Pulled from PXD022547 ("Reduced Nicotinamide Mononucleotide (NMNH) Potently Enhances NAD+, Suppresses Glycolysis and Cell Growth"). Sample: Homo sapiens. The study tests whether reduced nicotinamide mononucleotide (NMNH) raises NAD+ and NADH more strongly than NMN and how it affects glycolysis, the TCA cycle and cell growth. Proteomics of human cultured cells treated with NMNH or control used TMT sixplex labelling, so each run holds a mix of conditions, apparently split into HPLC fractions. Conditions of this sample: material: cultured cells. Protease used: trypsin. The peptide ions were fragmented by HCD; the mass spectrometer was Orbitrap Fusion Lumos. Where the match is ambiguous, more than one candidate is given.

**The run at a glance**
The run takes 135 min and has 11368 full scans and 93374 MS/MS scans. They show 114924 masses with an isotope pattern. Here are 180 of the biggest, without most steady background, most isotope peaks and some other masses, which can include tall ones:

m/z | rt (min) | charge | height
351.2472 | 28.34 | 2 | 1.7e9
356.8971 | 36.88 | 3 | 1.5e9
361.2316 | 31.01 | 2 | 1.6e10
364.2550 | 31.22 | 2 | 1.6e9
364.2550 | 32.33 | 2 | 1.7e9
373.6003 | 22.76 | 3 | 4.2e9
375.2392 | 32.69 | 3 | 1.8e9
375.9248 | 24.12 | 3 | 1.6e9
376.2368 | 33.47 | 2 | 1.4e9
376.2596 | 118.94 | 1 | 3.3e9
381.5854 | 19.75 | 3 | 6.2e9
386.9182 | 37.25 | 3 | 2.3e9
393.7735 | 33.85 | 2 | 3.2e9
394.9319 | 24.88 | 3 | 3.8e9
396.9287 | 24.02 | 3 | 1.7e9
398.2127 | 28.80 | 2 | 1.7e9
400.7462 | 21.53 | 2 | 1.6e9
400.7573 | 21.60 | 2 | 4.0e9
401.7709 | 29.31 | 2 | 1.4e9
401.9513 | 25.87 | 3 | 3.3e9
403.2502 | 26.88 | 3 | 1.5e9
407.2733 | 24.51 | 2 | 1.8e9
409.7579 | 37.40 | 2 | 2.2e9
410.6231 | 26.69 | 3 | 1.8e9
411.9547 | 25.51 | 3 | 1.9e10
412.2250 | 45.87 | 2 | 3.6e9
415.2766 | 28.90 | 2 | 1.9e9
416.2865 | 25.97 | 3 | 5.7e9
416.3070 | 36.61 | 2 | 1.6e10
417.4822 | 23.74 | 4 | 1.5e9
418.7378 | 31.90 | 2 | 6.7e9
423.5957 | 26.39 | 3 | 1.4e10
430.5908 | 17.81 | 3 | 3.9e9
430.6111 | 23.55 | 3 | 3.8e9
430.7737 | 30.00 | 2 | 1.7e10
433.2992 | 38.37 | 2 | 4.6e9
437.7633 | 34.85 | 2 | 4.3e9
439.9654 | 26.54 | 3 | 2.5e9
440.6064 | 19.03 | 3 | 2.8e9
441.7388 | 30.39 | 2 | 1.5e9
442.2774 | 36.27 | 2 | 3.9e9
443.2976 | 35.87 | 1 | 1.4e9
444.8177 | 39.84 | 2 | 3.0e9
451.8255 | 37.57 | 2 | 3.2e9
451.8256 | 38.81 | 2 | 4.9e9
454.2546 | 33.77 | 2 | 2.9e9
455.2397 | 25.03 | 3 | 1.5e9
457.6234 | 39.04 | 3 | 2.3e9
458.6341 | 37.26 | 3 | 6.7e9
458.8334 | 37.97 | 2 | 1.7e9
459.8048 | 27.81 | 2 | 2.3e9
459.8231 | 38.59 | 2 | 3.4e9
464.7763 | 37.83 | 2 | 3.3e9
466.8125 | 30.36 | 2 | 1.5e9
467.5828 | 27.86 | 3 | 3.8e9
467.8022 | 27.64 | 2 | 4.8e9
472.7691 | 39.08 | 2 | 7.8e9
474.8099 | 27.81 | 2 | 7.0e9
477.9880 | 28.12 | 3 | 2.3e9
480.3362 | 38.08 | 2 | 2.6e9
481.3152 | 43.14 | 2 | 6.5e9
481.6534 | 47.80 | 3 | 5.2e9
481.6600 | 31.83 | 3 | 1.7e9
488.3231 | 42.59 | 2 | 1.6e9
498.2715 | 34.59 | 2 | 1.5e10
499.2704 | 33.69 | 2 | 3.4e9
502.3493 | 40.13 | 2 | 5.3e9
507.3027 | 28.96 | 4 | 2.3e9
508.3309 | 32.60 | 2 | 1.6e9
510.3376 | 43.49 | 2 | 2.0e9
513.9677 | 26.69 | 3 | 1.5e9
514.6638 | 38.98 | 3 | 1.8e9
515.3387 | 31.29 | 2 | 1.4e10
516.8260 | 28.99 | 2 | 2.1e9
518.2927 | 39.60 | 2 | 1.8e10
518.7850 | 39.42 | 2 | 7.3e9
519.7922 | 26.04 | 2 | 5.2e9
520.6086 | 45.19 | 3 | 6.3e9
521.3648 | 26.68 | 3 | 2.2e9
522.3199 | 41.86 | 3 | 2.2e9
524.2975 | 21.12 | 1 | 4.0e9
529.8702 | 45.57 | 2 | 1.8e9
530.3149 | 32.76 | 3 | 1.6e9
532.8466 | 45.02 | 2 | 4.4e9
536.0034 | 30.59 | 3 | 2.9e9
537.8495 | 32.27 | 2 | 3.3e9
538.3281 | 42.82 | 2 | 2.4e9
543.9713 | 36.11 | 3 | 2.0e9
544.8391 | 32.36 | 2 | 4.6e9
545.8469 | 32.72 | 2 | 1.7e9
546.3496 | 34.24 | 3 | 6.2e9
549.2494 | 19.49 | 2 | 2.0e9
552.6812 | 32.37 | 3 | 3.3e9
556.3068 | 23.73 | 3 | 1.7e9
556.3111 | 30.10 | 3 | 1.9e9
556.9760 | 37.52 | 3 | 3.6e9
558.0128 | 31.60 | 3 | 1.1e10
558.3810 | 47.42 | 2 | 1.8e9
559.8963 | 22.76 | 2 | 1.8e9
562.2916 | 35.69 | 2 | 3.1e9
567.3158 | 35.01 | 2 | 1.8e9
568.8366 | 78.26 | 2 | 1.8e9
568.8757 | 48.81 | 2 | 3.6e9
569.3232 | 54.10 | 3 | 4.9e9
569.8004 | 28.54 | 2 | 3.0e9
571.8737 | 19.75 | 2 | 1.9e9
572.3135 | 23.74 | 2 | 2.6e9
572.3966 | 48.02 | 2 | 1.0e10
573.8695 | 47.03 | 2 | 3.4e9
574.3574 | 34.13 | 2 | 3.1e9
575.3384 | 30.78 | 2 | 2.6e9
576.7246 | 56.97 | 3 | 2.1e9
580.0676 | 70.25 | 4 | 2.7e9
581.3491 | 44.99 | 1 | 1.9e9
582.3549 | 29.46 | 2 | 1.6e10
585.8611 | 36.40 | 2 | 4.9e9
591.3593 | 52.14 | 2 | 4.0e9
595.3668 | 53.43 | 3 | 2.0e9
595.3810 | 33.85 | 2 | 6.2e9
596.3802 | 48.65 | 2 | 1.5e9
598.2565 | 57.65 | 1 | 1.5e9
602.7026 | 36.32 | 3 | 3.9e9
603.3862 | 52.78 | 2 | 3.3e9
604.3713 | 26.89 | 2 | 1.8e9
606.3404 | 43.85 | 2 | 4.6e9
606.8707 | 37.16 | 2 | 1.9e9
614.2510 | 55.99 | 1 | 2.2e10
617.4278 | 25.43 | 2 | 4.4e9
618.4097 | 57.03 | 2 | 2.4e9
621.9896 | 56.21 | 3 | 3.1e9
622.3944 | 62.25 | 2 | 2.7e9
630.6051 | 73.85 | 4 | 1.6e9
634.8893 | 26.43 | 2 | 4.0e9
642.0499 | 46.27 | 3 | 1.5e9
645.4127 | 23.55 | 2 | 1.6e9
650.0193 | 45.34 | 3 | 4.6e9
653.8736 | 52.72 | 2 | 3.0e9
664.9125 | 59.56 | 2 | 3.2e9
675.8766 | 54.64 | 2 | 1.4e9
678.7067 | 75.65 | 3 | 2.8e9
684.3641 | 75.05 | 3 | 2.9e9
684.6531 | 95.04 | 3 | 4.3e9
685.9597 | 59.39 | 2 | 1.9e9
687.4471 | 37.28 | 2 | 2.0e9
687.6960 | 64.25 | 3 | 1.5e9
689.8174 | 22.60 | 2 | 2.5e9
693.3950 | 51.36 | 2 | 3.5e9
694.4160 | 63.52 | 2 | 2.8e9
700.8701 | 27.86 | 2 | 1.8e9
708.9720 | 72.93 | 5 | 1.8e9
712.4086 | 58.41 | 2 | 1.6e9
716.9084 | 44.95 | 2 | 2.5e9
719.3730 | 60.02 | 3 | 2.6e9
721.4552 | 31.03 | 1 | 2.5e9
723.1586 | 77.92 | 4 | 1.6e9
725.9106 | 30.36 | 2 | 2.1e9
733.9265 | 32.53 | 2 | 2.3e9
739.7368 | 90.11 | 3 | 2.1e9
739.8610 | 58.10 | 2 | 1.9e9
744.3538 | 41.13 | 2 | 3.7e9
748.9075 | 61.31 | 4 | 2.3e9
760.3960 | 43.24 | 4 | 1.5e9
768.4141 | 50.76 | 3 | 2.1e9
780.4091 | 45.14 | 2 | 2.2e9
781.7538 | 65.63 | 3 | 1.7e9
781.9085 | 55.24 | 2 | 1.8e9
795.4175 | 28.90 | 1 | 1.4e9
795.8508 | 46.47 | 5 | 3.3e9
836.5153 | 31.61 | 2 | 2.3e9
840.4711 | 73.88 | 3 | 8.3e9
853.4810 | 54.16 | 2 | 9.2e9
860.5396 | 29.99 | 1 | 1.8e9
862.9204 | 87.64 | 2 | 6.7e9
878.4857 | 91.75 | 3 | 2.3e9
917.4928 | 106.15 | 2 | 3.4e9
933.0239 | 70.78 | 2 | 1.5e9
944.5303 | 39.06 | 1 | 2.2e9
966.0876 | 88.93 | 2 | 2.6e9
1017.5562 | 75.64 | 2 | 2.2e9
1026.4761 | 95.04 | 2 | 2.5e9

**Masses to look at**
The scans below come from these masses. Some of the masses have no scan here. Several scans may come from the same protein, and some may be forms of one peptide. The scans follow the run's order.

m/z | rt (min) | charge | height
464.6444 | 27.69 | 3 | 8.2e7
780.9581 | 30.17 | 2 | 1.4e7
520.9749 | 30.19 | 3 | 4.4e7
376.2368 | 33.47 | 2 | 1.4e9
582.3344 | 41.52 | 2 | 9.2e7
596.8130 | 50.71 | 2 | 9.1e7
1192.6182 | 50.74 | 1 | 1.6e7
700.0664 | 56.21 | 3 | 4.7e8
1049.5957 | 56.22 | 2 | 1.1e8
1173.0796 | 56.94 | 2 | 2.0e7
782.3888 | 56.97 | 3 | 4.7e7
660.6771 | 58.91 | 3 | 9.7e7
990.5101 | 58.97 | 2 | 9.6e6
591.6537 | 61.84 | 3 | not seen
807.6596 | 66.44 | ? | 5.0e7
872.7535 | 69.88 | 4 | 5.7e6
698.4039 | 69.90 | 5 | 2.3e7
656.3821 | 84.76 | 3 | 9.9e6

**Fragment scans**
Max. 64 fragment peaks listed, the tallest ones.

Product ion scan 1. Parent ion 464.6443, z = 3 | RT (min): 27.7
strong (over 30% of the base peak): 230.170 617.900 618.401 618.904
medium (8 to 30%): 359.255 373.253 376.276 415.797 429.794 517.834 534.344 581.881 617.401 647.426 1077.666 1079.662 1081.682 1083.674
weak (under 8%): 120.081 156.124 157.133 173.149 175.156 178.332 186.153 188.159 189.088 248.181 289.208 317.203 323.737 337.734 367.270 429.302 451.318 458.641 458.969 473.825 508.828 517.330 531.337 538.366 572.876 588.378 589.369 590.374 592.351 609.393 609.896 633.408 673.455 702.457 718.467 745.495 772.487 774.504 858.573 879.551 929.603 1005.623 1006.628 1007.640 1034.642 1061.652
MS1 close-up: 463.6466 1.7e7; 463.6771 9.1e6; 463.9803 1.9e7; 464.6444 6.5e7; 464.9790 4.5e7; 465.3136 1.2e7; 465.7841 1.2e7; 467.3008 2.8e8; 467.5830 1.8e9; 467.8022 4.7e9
Rank 1: (+229.16)-SK(+229.16)AIASK(+229.16) (prob. 99%)
Peak identities:
376.276: y1
534.344: y3
647.426: y4
718.467: y5
538.366: y6(2+)
317.203: b1
337.734: b2(2+)
745.495: b3
373.253: b3(2+)
858.573: b4
429.794: b4(2+)
508.828: b6(2+)
289.208: a1
458.641: precursor-H2O(3+)
458.969: precursor-NH3(3+)
230.170: cleaved tag

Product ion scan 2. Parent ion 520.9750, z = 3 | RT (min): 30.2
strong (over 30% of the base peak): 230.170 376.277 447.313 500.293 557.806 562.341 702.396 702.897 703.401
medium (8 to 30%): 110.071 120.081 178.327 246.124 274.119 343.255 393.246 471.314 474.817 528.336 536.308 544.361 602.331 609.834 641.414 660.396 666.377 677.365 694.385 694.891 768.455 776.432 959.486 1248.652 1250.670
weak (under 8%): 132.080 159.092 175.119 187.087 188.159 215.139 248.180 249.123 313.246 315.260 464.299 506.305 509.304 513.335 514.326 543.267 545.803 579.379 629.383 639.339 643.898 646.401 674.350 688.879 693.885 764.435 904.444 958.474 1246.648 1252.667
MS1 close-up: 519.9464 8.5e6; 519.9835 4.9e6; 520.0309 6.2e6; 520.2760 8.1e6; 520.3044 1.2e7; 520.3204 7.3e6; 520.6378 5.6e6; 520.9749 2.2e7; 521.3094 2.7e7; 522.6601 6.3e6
Rank 1: (+229.16)-LQGTRVDDAK(+229.16) (prob. 99%)
Peak identities:
376.277: y1
447.313: y2
562.341: y3
677.365: y4
776.432: y5
545.803: y8(2+)
609.834: y9(2+)
343.255: b1
471.314: b2
528.336: b3
629.383: b4
393.246: b5(2+)
500.293: b7(2+)
557.806: b8(2+)
768.455: b5-NH3
315.260: a1
230.170: cleaved tag

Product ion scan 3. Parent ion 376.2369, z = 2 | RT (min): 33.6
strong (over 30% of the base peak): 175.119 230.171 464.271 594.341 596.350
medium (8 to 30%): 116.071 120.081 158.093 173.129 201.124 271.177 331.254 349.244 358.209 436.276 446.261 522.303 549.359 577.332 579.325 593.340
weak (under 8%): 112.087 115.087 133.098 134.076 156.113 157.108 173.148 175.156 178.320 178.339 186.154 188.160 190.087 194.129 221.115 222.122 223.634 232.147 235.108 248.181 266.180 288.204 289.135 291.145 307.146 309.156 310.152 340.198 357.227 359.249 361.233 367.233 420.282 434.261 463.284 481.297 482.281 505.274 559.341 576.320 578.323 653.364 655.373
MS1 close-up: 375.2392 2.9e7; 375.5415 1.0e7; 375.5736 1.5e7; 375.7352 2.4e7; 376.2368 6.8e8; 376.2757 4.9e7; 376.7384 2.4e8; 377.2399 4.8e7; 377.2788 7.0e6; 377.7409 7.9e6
Rank 1: no confident match

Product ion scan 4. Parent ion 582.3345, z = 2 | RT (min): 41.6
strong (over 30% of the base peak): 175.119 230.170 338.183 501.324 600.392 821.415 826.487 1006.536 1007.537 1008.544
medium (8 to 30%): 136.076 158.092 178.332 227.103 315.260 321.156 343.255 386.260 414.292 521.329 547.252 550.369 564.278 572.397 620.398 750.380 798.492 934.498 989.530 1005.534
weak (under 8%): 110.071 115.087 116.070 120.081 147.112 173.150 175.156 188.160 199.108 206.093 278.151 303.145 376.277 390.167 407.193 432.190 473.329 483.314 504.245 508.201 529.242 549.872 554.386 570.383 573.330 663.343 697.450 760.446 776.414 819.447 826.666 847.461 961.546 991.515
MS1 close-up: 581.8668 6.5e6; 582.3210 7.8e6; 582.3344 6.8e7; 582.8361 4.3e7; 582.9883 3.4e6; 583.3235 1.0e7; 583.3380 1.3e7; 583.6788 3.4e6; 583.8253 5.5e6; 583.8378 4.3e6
Rank 1: (+229.16)-LASVPEYR (prob. 99%)
Peak identities:
175.119: y1
338.183: y2
564.278: y4
663.343: y5
750.380: y6
821.415: y7
343.255: b1
414.292: b2
501.324: b3
600.392: b4
697.450: b5
826.487: b6
158.092: y1-NH3
321.156: y2-NH3
547.252: y4-NH3
483.314: b3-H2O
315.260: a1
473.329: a3
572.397: a4
798.492: a6
573.330: precursor-H2O(2+)
199.108: int PE-CO
227.103: int PE
390.167: int PEY
136.076: imm. Y
230.170: cleaved tag

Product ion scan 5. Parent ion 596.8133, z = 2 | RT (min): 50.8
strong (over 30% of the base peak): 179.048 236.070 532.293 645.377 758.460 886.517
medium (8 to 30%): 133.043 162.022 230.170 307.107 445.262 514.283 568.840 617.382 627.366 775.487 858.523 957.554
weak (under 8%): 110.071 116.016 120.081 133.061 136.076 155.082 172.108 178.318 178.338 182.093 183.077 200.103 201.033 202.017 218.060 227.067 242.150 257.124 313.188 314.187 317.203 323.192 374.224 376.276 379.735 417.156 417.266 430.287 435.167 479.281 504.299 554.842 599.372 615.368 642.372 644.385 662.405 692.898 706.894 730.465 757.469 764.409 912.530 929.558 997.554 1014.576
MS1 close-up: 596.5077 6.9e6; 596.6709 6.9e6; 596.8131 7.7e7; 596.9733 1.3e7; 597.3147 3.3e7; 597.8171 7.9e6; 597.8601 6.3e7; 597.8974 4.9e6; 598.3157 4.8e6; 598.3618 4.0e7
Rank 1: (+229.16)-SGASILQAGC(+57.02) (prob. 99%)
Peak identities:
179.048: y1
236.070: y2
307.107: y3
435.167: y4
317.203: b1
374.224: b2
445.262: b3
532.293: b4
645.377: b5
758.460: b6
886.517: b7
957.554: b8
1014.576: b9
218.060: y2-H2O
417.156: y4-H2O
514.283: b4-H2O
627.366: b5-H2O
997.554: b9-NH3
417.266: a3
504.299: a4
617.382: a5
730.465: a6
858.523: a7
929.558: a8
172.108: int QA-CO
200.103: int QA
242.150: int LQ
257.124: int QAG
313.188: int LQA
133.043: imm. C(cam)
230.170: cleaved tag

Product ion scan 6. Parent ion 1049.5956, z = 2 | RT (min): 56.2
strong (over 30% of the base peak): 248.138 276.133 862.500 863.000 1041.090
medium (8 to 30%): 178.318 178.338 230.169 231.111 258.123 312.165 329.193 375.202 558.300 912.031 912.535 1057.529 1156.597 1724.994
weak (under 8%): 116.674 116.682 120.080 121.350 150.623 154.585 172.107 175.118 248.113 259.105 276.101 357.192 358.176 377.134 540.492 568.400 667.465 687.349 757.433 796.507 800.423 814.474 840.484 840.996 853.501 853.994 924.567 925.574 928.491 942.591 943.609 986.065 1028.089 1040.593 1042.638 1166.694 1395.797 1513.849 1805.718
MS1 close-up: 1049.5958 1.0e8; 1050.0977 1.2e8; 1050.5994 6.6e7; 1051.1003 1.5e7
Rank 1: QFVPIK(+229.16)VEQIEAGTPGR (prob. 99%)
Peak identities:
175.118: y1
329.193: y3
558.300: y6
687.349: y7
800.423: y8
928.491: y9
1057.529: y10
1156.597: y11
1513.849: y12
757.433: y12(2+)
862.500: y14(2+)
912.031: y15(2+)
276.133: b2
375.202: b3
942.591: b6
312.165: y3-NH3
853.501: y14-H2O(2+)
853.994: y14-NH3(2+)
258.123: b2-H2O
259.105: b2-NH3
357.192: b3-H2O
358.176: b3-NH3
925.574: b6-NH3
248.138: a2
1040.593: precursor-H2O(2+)
1041.090: precursor-NH3(2+)
568.400: int PIK(+229.16)
667.465: int VPIK(+229.16)
796.507: int PIK(+229.16)VE
924.567: int PIK(+229.16)VEQ
120.080: imm. F
230.169: cleaved tag
863.000: y14(2+) isotope

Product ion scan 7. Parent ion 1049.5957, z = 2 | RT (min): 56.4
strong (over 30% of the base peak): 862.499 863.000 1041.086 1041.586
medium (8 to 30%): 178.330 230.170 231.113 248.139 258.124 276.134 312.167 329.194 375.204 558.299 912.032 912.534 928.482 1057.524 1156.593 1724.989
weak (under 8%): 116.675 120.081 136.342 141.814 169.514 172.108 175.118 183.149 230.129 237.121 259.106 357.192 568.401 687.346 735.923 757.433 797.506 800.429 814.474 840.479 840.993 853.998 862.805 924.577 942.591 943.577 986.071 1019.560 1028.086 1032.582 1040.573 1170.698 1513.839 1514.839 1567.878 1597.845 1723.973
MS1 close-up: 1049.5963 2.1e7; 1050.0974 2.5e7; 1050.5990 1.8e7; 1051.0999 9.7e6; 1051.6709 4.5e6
The same precursor as scan 6 and at about the same time. Recurring here: that scan's y8, y9, y10, y11, y12, y12(2+), y14(2+) and y15(2+).
Rank 1: QFVPIK(+229.16)VEQIEAGTPGR (prob. 99%)
Peak identities:
175.118: y1
329.194: y3
558.299: y6
687.346: y7
800.429: y8
928.482: y9
1057.524: y10
1156.593: y11
1513.839: y12
757.433: y12(2+)
1723.973: y14
862.499: y14(2+)
912.032: y15(2+)
276.134: b2
375.204: b3
942.591: b6
1170.698: b8
312.167: y3-NH3
853.998: y14-NH3(2+)
258.124: b2-H2O
259.106: b2-NH3
357.192: b3-H2O
924.577: b6-H2O
248.139: a2
1040.573: precursor-H2O(2+)
1041.086: precursor-NH3(2+)
568.401: int PIK(+229.16)
120.081: imm. F
230.170: cleaved tag
863.000: y14(2+) isotope
1041.586: precursor-NH3(2+) isotope
1514.839: y12 isotope
1724.989: y14 isotope

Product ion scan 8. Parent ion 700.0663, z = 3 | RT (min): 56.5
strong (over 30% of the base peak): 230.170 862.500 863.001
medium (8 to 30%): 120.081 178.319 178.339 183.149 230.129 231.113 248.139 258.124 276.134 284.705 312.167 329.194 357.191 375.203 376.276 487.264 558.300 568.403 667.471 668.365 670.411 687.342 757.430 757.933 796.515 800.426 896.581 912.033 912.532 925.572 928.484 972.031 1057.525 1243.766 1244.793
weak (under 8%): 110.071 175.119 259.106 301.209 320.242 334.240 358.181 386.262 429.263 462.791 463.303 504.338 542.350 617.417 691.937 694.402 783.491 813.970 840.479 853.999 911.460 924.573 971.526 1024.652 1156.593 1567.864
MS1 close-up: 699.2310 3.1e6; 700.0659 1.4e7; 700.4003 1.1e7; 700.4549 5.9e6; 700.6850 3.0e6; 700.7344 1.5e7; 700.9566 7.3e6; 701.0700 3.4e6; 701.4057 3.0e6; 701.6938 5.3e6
The same neutral mass as scan 7, at another charge and at about the same time. Recurring here: that scan's y7, y8, y9, y10, y11, y12(2+), y14(2+) and y15(2+).
Rank 1: QFVPIK(+229.16)VEQIEAGTPGR (prob. 99%)
Peak identities:
175.119: y1
329.194: y3
487.264: y5
558.300: y6
687.342: y7
800.426: y8
928.484: y9
1057.525: y10
1156.593: y11
757.430: y12(2+)
813.970: y13(2+)
862.500: y14(2+)
912.033: y15(2+)
276.134: b2
375.203: b3
312.167: y3-NH3
911.460: y9-NH3
258.124: b2-H2O
259.106: b2-NH3
357.191: b3-H2O
925.572: b6-NH3
248.139: a2
568.403: int PIK(+229.16)
667.471: int VPIK(+229.16)
796.515: int PIK(+229.16)VE
924.573: int PIK(+229.16)VEQ
120.081: imm. F
230.170: cleaved tag
757.933: y12(2+) isotope
863.001: y14(2+) isotope
912.532: y15(2+) isotope

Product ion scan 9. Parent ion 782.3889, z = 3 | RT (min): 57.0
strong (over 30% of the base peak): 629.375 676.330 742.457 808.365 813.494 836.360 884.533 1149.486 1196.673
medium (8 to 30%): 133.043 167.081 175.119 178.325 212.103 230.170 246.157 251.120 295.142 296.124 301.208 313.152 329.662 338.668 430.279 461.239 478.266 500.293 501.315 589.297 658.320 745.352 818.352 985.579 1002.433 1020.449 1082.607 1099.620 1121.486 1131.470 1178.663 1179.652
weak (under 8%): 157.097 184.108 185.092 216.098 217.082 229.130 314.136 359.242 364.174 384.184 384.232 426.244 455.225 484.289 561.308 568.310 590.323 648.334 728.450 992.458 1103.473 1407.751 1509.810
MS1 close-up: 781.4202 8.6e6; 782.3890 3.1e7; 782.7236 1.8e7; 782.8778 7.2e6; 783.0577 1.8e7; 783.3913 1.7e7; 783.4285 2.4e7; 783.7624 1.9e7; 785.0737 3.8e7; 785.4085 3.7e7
Rank 1: (+229.16)-AC(+57.02)QSC(+57.02)PSEPNTAALQAALAR (prob. 99%)
Peak identities:
175.119: y1
246.157: y2
359.242: y3
430.279: y4
501.315: y5
629.375: y6
742.457: y7
813.494: y8
884.533: y9
985.579: y10
1099.620: y11
1196.673: y12
1509.810: y15
301.208: b1
461.239: b2
589.297: b3
676.330: b4
836.360: b5
1020.449: b7
1149.486: b8
229.130: y2-NH3
484.289: y5-NH3
1082.607: y11-NH3
1178.663: y12-H2O
1179.652: y12-NH3
590.323: y12-NH3(2+)
658.320: b4-H2O
818.352: b5-H2O
1002.433: b7-H2O
1131.470: b8-H2O
561.308: a3
648.334: a4
808.365: a5
1121.486: a8
157.097: int PS-CO
167.081: int PS-H2O
184.108: int PN-CO
185.092: int PS
212.103: int PN
216.098: int QS
217.082: int SE
295.142: int PNT-H2O
296.124: int PSE-H2O
313.152: int PNT
314.136: int PSE
455.225: int PNTAA
568.310: int PNTAAL
133.043: imm. C(cam)
230.170: cleaved tag

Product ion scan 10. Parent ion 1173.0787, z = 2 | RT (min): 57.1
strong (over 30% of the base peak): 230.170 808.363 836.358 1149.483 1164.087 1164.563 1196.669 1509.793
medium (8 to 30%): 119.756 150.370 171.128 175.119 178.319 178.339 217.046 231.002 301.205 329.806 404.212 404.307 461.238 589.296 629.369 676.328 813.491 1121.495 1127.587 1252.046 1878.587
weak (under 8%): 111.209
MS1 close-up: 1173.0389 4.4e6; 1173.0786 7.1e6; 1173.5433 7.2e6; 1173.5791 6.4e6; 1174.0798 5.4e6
Same neutral mass as scan 9, in a different charge state and at about the same time. Recurring here: that scan's b4, b5, b8, y1, y6, y8, y12 and y15.
Rank 1: (+229.16)-AC(+57.02)QSC(+57.02)PSEPNTAALQAALAR (prob. 90%)
Peak identities:
175.119: y1
629.369: y6
813.491: y8
1196.669: y12
1509.793: y15
301.205: b1
461.238: b2
589.296: b3
676.328: b4
836.358: b5
1149.483: b8
808.363: a5
1121.495: a8
1164.087: precursor-H2O(2+)
1164.563: precursor-NH3(2+)
230.170: cleaved tag

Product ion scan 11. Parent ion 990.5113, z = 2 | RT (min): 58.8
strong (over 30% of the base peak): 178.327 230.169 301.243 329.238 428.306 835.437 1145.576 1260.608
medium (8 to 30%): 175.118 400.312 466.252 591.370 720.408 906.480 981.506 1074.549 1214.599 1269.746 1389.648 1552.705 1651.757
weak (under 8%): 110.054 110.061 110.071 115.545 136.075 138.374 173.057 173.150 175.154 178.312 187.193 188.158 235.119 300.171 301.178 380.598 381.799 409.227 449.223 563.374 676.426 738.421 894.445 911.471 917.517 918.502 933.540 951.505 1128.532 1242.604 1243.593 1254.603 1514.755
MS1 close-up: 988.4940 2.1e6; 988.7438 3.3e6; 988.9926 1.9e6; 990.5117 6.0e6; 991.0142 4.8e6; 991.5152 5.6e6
Rank 1: (+229.16)-VVYEN(+0.98)AYGQFIGPHR (prob. 99%)
Peak identities:
175.118: y1
409.227: y3
466.252: y4
911.471: y8
1074.549: y9
1145.576: y10
1260.608: y11
1389.648: y12
1552.705: y13
1651.757: y14
329.238: b1
428.306: b2
591.370: b3
720.408: b4
835.437: b5
906.480: b6
1254.603: b9
1514.755: b11
449.223: y4-NH3
894.445: y8-NH3
1243.593: y11-NH3
301.243: a1
400.312: a2
563.374: a3
981.506: precursor-H2O(2+)
235.119: int PH
110.071: imm. H
136.075: imm. Y
230.169: cleaved tag

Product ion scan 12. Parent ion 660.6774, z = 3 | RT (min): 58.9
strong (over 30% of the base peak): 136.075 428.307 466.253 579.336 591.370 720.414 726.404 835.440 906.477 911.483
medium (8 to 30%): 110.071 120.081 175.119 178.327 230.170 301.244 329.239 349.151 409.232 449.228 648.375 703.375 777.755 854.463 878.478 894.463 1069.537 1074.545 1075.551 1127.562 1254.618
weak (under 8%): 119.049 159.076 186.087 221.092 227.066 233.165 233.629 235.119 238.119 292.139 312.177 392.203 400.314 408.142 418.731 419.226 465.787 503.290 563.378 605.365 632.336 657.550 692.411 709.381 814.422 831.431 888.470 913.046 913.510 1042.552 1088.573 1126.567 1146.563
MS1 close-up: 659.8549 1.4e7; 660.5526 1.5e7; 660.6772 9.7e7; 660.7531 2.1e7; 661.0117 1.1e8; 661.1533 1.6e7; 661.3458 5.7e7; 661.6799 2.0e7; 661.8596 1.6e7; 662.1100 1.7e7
Same neutral mass as scan 11, in a different charge state and at about the same time. Recurring here: scan 11's b5, b6, b9, y1, y3, y4, y8 and y9.
Rank 1: (+229.16)-VVYEN(+0.98)AYGQFIGPHR (prob. 99%)
Peak identities:
175.119: y1
312.177: y2
409.232: y3
466.253: y4
233.629: y4(2+)
579.336: y5
726.404: y6
854.463: y7
911.483: y8
1074.545: y9
329.239: b1
428.307: b2
591.370: b3
720.414: b4
835.440: b5
906.477: b6
1069.537: b7
1126.567: b8
1254.618: b9
392.203: y3-NH3
449.228: y4-NH3
709.381: y6-NH3
419.226: y7-NH3(2+)
894.463: y8-NH3
888.470: b6-H2O
301.244: a1
400.314: a2
563.378: a3
878.478: a6
186.087: int GQ
221.092: int YG
235.119: int PH
292.139: int GPH
349.151: int YGQ
408.142: int YEN(+0.98)
110.071: imm. H
120.081: imm. F
136.075: imm. Y
230.170: cleaved tag
1075.551: y9 isotope
1127.562: b8 isotope

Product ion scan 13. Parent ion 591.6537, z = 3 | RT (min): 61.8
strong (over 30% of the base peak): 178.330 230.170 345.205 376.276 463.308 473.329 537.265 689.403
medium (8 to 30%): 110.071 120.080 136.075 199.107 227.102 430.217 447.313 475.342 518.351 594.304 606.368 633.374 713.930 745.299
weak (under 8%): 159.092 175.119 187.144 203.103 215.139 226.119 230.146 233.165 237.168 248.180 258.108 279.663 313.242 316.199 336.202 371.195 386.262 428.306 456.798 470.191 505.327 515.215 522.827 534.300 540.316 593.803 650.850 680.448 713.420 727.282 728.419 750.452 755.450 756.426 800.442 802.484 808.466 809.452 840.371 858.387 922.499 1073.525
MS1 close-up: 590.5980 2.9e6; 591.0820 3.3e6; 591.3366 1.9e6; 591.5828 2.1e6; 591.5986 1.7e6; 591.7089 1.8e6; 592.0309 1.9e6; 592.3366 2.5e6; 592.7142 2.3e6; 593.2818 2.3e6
Rank 1: TEDAAQELLLPESK(+229.16) (prob. 90%)
Peak identities:
376.276: y1
463.308: y2
689.403: y4
345.205: y4(2+)
802.484: y5
745.299: b7
858.387: b8
336.202: y4-H2O(2+)
470.191: b5-H2O
840.371: b8-H2O
203.103: a2
258.108: int DAA
371.195: int QEL
230.170: cleaved tag

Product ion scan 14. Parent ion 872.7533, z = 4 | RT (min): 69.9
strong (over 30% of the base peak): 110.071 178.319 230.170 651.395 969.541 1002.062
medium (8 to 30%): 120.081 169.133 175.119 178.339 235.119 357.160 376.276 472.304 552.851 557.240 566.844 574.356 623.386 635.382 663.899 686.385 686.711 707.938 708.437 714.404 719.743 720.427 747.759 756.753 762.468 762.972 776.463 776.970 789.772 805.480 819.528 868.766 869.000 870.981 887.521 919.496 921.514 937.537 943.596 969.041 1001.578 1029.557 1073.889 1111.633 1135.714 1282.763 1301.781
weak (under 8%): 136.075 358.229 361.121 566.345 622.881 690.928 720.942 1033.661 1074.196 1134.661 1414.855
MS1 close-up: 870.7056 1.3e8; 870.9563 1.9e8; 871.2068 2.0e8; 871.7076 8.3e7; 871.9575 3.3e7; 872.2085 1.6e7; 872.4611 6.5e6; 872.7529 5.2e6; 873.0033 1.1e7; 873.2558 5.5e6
Rank 1: (+229.16)-K(+229.16)QLDSTIGIHPVC(+57.02)AEVFTTLSVTK(+229.16)R (prob. 99%)
Peak identities:
175.119: y1
819.528: y5
1033.661: y7
690.928: y10(2+)
870.981: y13(2+)
969.041: y15(2+)
943.596: b4
472.304: b4(2+)
566.345: b6(2+)
622.881: b7(2+)
1301.781: b8
651.395: b8(2+)
1414.855: b9
707.938: b9(2+)
776.463: b10(2+)
919.496: b21(3+)
357.160: int PVC(+57.02)
361.121: int C(+57.02)AE
557.240: int PVC(+57.02)AE
110.071: imm. H
120.081: imm. F
230.170: cleaved tag
623.386: b7(2+) isotope
776.970: b10(2+) isotope

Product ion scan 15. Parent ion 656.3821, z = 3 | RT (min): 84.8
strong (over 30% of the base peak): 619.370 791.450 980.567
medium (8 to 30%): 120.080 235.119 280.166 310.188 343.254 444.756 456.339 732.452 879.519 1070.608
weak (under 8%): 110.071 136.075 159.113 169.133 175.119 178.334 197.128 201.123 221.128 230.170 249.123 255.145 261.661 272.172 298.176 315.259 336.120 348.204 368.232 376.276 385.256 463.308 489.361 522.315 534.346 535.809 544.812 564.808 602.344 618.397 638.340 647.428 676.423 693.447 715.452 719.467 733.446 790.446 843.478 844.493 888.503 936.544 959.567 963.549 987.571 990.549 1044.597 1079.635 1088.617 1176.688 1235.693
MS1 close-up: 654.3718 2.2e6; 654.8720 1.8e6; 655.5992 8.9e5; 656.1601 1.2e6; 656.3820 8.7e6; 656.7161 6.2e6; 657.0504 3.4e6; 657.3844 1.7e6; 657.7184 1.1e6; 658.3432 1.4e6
Rank 1: (+229.16)-IIYGDPVTFLPHLPR (prob. 99%)
Peak identities:
175.119: y1
272.172: y2
385.256: y3
522.315: y4
261.661: y4(2+)
619.370: y5
310.188: y5(2+)
732.452: y6
879.519: y7
980.567: y8
1079.635: y9
1176.688: y10
343.254: b1
456.339: b2
676.423: b4
791.450: b5
888.503: b6
987.571: b7
1088.617: b8
1235.693: b9
255.145: y2-NH3
368.232: y3-NH3
602.344: y5-NH3
963.549: y8-NH3
1070.608: b8-H2O
315.259: a1
169.133: int PV-CO
197.128: int PV
201.123: int VT
221.128: int TF-CO
235.119: int PH
249.123: int TF
280.166: int PVT-H2O
298.176: int PVT
336.120: int YGD
348.204: int LPH
110.071: imm. H
120.080: imm. F
136.075: imm. Y
230.170: cleaved tag

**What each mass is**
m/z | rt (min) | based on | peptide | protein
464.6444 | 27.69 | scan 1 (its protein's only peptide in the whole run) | (+229.16)-SK(+229.16)AIASK(+229.16) | PPHLN1 (or a close relative) (rests on one peptide)
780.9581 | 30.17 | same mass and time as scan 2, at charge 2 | (+229.16)-LQGTRVDDAK(+229.16) | SUCLA2
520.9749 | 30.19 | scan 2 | (+229.16)-LQGTRVDDAK(+229.16) | SUCLA2
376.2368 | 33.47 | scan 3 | unknown | -
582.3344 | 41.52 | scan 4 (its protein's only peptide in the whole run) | (+229.16)-LASVPEYR | FOXK1 (rests on one peptide)
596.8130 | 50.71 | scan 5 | (+229.16)-SGASILQAGC(+57.02) | TXNRD1
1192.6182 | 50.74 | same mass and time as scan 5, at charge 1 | (+229.16)-SGASILQAGC(+57.02) | TXNRD1
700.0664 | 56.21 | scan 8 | QFVPIK(+229.16)VEQIEAGTPGR | TXNRD1
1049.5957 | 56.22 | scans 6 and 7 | QFVPIK(+229.16)VEQIEAGTPGR | TXNRD1
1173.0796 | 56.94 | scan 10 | (+229.16)-AC(+57.02)QSC(+57.02)PSEPNTAALQAALAR | IPO4
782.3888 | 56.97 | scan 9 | (+229.16)-AC(+57.02)QSC(+57.02)PSEPNTAALQAALAR | IPO4
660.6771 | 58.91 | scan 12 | (+229.16)-VVYEN(+0.98)AYGQFIGPHR | TXNRD1
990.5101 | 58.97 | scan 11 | (+229.16)-VVYEN(+0.98)AYGQFIGPHR | TXNRD1
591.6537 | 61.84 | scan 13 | TEDAAQELLLPESK(+229.16) | RNF213
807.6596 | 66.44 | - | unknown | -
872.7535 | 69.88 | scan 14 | (+229.16)-K(+229.16)QLDSTIGIHPVC(+57.02)AEVFTTLSVTK(+229.16)R | TXNRD1
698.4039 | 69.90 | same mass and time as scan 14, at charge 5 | (+229.16)-K(+229.16)QLDSTIGIHPVC(+57.02)AEVFTTLSVTK(+229.16)R | TXNRD1
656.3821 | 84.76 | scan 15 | (+229.16)-IIYGDPVTFLPHLPR | RNF213

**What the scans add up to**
- Scans 5, 6, 7, 8, 11, 12 and 14: 4 peptides of Thioredoxin reductase 1, cytoplasmic (TXNRD1, Q16881). These scans cover residues 275-289, 400-416 and 613-647 of its 649 residues.
- Scans 13 and 15: 2 peptides of E3 ubiquitin-protein ligase RNF213 (RNF213, Q63HN8). These scans cover residues 234-247 and 4717-4731 of its 5207 residues.